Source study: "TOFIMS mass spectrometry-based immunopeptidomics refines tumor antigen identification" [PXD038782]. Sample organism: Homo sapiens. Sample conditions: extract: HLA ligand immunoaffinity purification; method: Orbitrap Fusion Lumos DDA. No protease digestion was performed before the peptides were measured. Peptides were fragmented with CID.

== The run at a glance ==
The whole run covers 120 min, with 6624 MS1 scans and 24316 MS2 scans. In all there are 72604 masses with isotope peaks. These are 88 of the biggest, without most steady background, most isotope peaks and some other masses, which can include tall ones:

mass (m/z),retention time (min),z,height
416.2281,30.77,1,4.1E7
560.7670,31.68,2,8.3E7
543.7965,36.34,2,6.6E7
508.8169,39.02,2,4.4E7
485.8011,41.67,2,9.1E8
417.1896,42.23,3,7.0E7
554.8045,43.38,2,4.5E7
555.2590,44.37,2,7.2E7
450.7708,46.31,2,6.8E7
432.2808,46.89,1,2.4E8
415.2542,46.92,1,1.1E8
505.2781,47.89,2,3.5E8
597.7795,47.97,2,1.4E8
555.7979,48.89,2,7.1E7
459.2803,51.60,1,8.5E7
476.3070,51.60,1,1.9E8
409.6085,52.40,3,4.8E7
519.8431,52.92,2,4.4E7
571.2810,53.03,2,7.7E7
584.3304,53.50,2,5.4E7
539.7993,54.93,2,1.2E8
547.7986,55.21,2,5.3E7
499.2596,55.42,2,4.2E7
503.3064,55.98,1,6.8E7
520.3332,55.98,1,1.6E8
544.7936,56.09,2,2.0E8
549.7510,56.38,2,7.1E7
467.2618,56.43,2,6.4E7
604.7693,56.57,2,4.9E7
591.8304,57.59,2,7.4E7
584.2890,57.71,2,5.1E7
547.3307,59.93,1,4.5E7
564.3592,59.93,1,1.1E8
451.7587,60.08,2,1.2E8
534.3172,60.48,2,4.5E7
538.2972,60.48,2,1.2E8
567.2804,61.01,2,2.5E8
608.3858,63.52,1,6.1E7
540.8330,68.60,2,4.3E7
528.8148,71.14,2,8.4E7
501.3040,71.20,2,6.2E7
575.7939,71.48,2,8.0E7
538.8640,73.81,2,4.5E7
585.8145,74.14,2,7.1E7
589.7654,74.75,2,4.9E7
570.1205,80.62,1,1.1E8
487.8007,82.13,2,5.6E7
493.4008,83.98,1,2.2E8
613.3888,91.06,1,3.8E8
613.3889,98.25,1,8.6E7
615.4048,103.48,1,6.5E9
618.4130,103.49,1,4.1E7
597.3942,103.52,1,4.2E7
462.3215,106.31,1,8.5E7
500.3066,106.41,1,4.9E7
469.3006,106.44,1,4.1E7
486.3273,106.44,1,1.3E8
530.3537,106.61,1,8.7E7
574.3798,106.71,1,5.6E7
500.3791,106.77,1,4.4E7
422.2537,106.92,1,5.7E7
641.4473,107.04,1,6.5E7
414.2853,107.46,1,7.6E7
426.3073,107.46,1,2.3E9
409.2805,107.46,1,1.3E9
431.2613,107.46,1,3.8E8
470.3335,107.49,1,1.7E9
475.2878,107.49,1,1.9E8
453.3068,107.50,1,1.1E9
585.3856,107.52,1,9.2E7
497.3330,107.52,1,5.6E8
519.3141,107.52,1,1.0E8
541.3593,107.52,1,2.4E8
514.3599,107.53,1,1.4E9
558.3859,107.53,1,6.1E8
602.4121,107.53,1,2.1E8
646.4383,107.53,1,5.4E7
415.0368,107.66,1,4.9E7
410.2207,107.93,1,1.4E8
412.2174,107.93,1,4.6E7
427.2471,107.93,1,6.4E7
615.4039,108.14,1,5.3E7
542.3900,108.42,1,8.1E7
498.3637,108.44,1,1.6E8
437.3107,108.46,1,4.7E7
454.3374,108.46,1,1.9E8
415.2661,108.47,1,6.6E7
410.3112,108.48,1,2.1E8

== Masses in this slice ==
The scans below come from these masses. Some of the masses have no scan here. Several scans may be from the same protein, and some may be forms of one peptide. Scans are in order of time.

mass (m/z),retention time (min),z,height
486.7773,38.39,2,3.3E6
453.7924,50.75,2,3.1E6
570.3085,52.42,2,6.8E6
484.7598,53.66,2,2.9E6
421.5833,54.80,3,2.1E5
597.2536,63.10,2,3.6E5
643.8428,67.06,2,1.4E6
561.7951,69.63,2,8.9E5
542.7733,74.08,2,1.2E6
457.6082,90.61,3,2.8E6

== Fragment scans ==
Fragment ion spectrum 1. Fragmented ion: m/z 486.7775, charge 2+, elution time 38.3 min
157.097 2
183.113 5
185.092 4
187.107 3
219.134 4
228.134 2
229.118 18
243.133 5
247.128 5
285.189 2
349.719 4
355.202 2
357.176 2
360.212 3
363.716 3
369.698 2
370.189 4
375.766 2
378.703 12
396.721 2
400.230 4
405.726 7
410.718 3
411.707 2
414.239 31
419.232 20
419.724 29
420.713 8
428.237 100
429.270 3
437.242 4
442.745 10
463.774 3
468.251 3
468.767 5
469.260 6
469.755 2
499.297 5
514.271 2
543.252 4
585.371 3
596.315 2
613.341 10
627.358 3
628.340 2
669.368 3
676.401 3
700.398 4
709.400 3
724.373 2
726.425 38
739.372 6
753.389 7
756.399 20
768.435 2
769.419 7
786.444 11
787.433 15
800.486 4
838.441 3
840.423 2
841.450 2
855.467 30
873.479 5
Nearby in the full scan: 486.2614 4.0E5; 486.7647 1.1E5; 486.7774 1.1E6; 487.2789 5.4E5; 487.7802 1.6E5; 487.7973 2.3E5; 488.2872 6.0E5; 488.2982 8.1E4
Matched peaks: b_2+ 187.107, internal-NL 228.134, y_2-H2O+ 229.118, internal-LE 243.133, y_2+ 247.128, b_7-NH3++ 355.202, internal-NLE 357.176, y_3+ 360.212, b_7++ 363.716, b_4+ 400.230, b_8-H2O++ 419.232, b_8-NH3++ 419.724, b_8++ 428.237, y_8++ 437.242, b_5+ 499.297, b_6-NH3+ 596.315, b_6+ 613.341, b_7-NH3+ 709.400, b_7+ 726.425, y_7-H2O+ 768.435, y_7-NH3+ 769.419, y_7+ 786.444, b_8-NH3+ 838.441, b_8+ 855.467, y_8+ 873.479
Suggested sequence: VSGRVNLEV (0.99)

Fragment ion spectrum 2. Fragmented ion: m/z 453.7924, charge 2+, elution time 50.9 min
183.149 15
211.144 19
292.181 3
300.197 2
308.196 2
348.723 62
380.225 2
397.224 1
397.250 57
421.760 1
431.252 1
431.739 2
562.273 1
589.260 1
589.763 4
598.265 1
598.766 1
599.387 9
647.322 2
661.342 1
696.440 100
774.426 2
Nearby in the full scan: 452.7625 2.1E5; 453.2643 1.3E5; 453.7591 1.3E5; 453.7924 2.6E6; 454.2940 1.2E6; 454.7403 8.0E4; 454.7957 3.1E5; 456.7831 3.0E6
Matched peaks: a_2+ 183.149, b_2+ 211.144, y_5++ 300.197, b_3+ 308.196, y_6++ 348.723, y_7++ 397.250, y_5+ 599.387, y_6+ 696.440
Suggested sequence: LPPPTLRI (0.80); else LPPLPTIR (0.10)
Different peptides fit this precursor.

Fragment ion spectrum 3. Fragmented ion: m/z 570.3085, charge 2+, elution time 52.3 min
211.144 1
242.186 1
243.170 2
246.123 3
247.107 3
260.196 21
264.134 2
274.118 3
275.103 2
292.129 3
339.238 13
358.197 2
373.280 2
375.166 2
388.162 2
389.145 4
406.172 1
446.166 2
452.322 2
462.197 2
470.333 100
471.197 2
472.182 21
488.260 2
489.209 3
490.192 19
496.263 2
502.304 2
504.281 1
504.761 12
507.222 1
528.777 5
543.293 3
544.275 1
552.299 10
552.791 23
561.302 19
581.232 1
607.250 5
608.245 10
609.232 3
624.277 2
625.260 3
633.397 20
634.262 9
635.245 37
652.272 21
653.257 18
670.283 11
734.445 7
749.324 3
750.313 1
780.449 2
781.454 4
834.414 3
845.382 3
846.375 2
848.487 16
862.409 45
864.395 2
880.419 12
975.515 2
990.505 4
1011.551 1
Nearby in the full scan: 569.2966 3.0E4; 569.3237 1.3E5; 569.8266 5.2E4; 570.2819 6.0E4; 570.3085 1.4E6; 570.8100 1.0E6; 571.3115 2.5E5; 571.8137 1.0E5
Matched peaks: internal-PI 211.144, y_2-H2O+ 242.186, y_2-NH3+ 243.170, y_2+ 260.196, a_2+ 264.134, b_2-H2O+ 274.118, b_2-NH3+ 275.103, b_2+ 292.129, internal-PIK 339.238, y_3+ 373.280, b_3-H2O+ 388.162, b_3-NH3+ 389.145, b_3+ 406.172, y_4-H2O+ 452.322, y_4+ 470.333, b_4-H2O+ 489.209, b_4-NH3+ 490.192, internal-YPIK 502.304, b_8++ 504.761, b_4+ 507.222, prec-H2O++ 561.302, y_5+ 633.397, b_5-H2O+ 652.272, b_5-NH3+ 653.257, b_5+ 670.283, y_6+ 734.445, b_6-H2O+ 749.324, b_6-NH3+ 750.313, y_7+ 848.487, b_7-H2O+ 862.409, b_7+ 880.419, b_8-H2O+ 990.505, y_8+ 1011.551
Suggested sequence: QYNTYPIKL (0.99)

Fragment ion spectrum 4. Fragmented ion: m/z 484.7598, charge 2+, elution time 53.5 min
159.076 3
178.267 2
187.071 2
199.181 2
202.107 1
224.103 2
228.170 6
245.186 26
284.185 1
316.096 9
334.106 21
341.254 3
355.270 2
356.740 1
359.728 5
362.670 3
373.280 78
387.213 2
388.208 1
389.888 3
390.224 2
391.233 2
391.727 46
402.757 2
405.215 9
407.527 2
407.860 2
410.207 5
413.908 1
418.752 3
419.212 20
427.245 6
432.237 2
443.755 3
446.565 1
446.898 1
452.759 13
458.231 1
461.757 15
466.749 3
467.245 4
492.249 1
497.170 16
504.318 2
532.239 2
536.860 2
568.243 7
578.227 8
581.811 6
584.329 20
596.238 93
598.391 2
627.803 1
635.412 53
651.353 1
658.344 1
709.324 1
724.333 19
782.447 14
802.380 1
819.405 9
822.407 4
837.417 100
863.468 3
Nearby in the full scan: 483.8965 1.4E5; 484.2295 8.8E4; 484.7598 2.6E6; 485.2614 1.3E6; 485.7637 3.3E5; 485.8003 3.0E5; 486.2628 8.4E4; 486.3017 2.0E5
Matched peaks: a_2+ 159.076, b_2+ 187.071, internal-VK 228.170, y_2+ 245.186, b_3-H2O+ 316.096, b_3+ 334.106, internal-VKL 341.254, y_3-H2O+ 355.270, y_6-CH4SO++ 359.728, b_6++ 362.670, y_3+ 373.280, internal-YVK 391.233, y_6++ 391.727, b_7-H2O++ 410.207, b_7++ 419.212, y_7++ 427.245, prec-CH4SO++ 452.759, b_4+ 497.170, internal-YVKL 504.318, b_5-CH4SO+ 532.239, a_5+ 568.243, b_5-H2O+ 578.227, b_5+ 596.238, y_5+ 635.412, b_6+ 724.333, y_6+ 782.447, b_7-H2O+ 819.405, b_7+ 837.417
Suggested sequence: DAM[Oxidation]YVKLI (0.99)

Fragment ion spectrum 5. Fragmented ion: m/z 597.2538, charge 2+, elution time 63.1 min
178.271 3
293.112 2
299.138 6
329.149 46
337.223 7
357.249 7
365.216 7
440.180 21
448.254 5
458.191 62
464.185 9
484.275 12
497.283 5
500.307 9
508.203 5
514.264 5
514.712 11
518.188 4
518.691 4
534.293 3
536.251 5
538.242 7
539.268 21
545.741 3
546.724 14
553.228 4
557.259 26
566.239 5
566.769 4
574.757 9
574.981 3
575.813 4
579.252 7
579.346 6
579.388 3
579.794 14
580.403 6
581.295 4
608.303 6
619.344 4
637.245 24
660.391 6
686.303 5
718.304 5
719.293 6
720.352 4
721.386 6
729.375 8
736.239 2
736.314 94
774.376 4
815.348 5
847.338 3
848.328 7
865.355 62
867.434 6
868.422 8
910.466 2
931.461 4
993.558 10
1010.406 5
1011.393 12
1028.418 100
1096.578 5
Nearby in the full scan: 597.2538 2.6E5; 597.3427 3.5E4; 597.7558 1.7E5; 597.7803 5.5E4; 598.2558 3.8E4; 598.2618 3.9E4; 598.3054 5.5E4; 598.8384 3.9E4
Matched peaks: internal-EY 293.112, y_2+ 329.149, y_3-H2O+ 440.180, y_3+ 458.191, b_4+ 508.203, y_4+ 557.259, b_5+ 637.245, y_5+ 686.303, b_6-H2O+ 718.304, b_6-NH3+ 719.293, b_6+ 736.314, y_6+ 815.348, b_7-H2O+ 847.338, b_7-NH3+ 848.328, b_7+ 865.355, b_8-H2O+ 1010.406, b_8-NH3+ 1011.393, b_8+ 1028.418
Suggested sequence: NYTEEVEYF (0.99)

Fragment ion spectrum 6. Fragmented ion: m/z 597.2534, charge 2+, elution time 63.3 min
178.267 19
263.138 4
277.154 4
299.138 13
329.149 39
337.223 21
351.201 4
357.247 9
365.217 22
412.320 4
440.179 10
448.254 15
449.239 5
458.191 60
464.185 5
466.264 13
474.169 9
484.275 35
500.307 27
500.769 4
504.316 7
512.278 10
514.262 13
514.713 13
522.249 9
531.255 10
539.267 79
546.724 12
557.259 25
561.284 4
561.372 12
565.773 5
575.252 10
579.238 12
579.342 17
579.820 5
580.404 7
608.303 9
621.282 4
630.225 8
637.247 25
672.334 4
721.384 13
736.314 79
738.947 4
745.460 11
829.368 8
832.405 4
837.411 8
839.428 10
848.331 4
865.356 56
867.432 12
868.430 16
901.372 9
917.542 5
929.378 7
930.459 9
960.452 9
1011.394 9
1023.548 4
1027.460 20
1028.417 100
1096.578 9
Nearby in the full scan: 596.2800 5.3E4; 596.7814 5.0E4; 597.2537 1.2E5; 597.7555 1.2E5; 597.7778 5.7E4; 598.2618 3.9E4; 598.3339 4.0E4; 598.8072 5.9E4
Same precursor as scan 5 and at about the same time. The peaks in common include that scan's b_5+, b_6+, b_7+, b_8+, y_2+, y_3+ and y_4+.
Matched peaks: y_2+ 329.149, y_3-H2O+ 440.179, y_3+ 458.191, y_4+ 557.259, b_5+ 637.247, b_6+ 736.314, b_7-NH3+ 848.331, b_7+ 865.356, b_8-NH3+ 1011.394, b_8+ 1028.417
Suggested sequence: NYTEEVEYF (0.99)

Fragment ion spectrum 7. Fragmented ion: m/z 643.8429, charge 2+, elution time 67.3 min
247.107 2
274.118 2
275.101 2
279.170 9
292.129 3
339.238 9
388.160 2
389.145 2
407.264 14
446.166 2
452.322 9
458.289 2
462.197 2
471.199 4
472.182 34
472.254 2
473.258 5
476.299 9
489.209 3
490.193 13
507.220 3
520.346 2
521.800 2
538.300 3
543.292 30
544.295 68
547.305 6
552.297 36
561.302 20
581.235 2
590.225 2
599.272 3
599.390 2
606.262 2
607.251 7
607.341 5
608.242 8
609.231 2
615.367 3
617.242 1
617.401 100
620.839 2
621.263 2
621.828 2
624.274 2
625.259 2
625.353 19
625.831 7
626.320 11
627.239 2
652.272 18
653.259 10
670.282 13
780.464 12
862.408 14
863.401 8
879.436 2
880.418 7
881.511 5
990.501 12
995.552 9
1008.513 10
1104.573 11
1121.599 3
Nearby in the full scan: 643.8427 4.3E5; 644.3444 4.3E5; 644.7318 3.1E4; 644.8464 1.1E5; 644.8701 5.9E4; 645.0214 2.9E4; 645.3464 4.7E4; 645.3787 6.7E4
Against scan 3, this peptide measures about 147.07 Da heavier. The peaks in common include scan 3's b_2+, b_4+, b_5+ and b_7+. Moved by the same mass: scan 3's y_2+ to 407.264 (y_3+ here), y_3+ to 520.346 (y_4+ here), y_4+ to 617.401 (y_5+ here), y_5+ to 780.464 (y_6+ here), y_6+ to 881.511 (y_7+ here).
Matched peaks: b_2-H2O+ 274.118, b_2-NH3+ 275.101, y_2+ 279.170, b_2+ 292.129, internal-PIK 339.238, b_3-H2O+ 388.160, b_3-NH3+ 389.145, y_3+ 407.264, internal-PIKL 452.322, b_4-H2O+ 489.209, b_4-NH3+ 490.193, b_4+ 507.220, y_4+ 520.346, b_9-H2O++ 552.297, b_9++ 561.302, y_5+ 617.401, b_5-H2O+ 652.272, b_5-NH3+ 653.259, b_5+ 670.282, y_6+ 780.464, b_7-H2O+ 862.408, b_7+ 880.418, y_7+ 881.511, b_8-H2O+ 990.501, y_8+ 995.552, b_8+ 1008.513, b_9-NH3+ 1104.573, b_9+ 1121.599
Suggested sequence: QYNTYPIKLF (0.99)

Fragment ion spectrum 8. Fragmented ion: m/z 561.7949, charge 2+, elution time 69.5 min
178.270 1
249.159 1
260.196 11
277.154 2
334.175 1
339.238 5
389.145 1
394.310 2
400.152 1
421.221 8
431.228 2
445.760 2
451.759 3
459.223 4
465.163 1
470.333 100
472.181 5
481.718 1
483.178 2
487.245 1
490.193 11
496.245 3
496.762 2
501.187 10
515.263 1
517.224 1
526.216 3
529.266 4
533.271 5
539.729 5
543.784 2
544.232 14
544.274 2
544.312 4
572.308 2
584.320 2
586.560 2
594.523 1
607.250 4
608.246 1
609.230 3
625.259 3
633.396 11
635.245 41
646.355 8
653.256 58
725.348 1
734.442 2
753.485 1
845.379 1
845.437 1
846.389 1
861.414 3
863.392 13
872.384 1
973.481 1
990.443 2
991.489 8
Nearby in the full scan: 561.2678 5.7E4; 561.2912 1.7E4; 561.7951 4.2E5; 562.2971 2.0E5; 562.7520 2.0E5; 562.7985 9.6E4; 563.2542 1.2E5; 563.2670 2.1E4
Relative to scan 3, this peptide measures about 17.03 Da lighter. Shared peaks include scan 3's y_2+, y_4+, y_5+ and y_6+. Shifted by that mass, divided by the ion's charge: scan 3's b_3+ to 389.145, b_4+ to 490.193, b_5+ to 653.256, b_7+ to 863.392, b_8++ to 496.245.
Matched peaks: y_2+ 260.196, internal-PIK 339.238, b_3+ 389.145, y_4+ 470.333, b_4-H2O+ 472.181, b_8-H2O++ 487.245, b_4+ 490.193, b_8++ 496.245, a_5+ 625.259, y_5+ 633.396, b_5-H2O+ 635.245, b_5+ 653.256, y_6+ 734.442, b_7-H2O+ 845.379, b_7-H2O+ isotope 846.389, b_7+ 863.392, b_8-H2O+ 973.481, b_8+ 991.489
Suggested sequence: [Gln->pyro-Glu]-QYNTYPIKL (0.99)

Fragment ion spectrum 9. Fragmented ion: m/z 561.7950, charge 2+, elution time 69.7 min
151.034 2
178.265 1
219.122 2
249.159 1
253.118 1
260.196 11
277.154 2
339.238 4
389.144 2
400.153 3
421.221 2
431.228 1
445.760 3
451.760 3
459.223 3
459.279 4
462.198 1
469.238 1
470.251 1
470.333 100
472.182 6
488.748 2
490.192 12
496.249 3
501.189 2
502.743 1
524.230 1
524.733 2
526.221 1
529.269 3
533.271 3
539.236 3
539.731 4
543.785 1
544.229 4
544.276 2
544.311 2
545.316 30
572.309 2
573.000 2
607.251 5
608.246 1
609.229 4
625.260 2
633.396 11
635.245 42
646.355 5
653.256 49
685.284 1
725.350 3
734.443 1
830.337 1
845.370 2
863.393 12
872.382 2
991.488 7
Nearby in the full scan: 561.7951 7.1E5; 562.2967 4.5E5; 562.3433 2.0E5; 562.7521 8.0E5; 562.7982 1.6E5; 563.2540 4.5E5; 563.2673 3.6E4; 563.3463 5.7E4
Same precursor as scan 8 and at about the same time. Shared peaks include that scan's b_5+, b_7+, b_8+, b_8++, y_2+, y_4+, y_5+ and y_6+.
Matched peaks: y_2+ 260.196, internal-PIK 339.238, b_3+ 389.144, a_4+ 462.198, y_4+ 470.333, b_4-H2O+ 472.182, b_4+ 490.192, b_8++ 496.249, a_5+ 625.260, y_5+ 633.396, b_5-H2O+ 635.245, b_5+ 653.256, y_6+ 734.443, b_7+ 863.393, b_8+ 991.488
Suggested sequence: [Gln->pyro-Glu]-QYNTYPIKL (0.99)
Probable second peptide in the scan: IYYDGLM[Oxidation]SF, charge 2, m/z 562.75; its peaks: y_2+ 253.118, b_2+ 277.154, y_3+ 400.153, y_6+ 685.284, b_6+ 725.350, b_7+ 872.382

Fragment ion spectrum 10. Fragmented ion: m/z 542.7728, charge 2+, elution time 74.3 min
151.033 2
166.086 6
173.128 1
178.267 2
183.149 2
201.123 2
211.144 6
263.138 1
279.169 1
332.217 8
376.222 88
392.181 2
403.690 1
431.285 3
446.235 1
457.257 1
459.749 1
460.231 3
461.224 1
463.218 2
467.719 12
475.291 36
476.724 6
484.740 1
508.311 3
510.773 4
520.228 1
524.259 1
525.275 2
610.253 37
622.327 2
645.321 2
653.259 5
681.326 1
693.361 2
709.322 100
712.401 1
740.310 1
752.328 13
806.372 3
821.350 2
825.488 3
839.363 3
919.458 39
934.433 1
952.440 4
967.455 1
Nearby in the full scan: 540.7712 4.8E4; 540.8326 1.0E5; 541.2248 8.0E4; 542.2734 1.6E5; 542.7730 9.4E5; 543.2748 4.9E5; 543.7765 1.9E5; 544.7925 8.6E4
Matched peaks: y_1+ 166.086, internal-PL-CO 183.149, internal-PL 211.144, b_2+ 263.138, y_2+ 279.169, y_3+ 376.222, b_3+ 392.181, b_4+ 463.218, y_4+ 475.291, prec-CH4SO++ 510.773, b_5+ 610.253, y_5+ 622.327, b_6-CH4SO+ 645.321, a_6+ 681.326, y_6+ 693.361, b_6+ 709.322, b_7+ 806.372, b_8+ 919.458, y_8-H2O+ 967.455
Suggested sequence: VYEAM[Oxidation]VPLF (0.99)
Probable second peptide in the scan: NYM[Oxidation]EVVSLL, charge 2, m/z 542.27; its peaks: y_3+ 332.217, y_4+ 431.285, b_5+ 653.259, b_6+ 752.328, b_7+ 839.363, b_8+ 952.440

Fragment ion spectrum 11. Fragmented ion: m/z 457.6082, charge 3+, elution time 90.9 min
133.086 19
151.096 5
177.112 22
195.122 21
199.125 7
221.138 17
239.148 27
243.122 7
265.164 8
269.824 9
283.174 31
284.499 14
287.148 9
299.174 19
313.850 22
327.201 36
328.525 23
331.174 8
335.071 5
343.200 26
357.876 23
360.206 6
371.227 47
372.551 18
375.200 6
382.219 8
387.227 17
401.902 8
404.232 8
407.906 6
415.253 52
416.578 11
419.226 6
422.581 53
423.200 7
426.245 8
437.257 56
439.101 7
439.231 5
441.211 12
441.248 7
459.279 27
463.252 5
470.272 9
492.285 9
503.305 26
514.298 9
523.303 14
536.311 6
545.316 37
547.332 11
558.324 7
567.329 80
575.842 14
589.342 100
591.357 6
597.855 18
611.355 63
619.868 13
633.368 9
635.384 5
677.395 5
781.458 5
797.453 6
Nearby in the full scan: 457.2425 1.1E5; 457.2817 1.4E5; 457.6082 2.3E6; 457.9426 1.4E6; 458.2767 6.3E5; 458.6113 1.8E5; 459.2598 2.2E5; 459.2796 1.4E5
Matched peaks: none made
Suggested sequence: no peptide assigned

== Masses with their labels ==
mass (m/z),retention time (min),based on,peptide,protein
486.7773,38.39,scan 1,VSGRVNLEV,ARRDC3
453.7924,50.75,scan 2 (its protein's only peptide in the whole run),LPPPTLRI (uncertain),"PEX39, if the peptide is right (rests on one peptide)"
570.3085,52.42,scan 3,QYNTYPIKL,SEC61A1
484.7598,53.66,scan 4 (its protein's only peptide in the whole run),DAM[Oxidation]YVKLI,ELOC (rests on one peptide)
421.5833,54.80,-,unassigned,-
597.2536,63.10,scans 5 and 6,NYTEEVEYF,ARRDC3
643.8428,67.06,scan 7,QYNTYPIKLF,SEC61A1
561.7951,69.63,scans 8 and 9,[Gln->pyro-Glu]-QYNTYPIKL,SEC61A1
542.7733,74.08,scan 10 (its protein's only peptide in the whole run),VYEAM[Oxidation]VPLF,SELENOI (rests on one peptide)
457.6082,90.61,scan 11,unassigned,-

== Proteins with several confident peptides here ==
- Scans 1, 5 and 6: 2 peptides of Arrestin domain-containing protein 3 (ARRDC3, Q96B67). These scans cover residues 30-38 and 74-82 of its 414 residues.
- Scans 3, 7, 8 and 9: 2 peptides of Protein transport protein Sec61 subunit alpha isoform 1 (SEC61A1, P61619). These scans cover residues 275-284 of its 476 residues.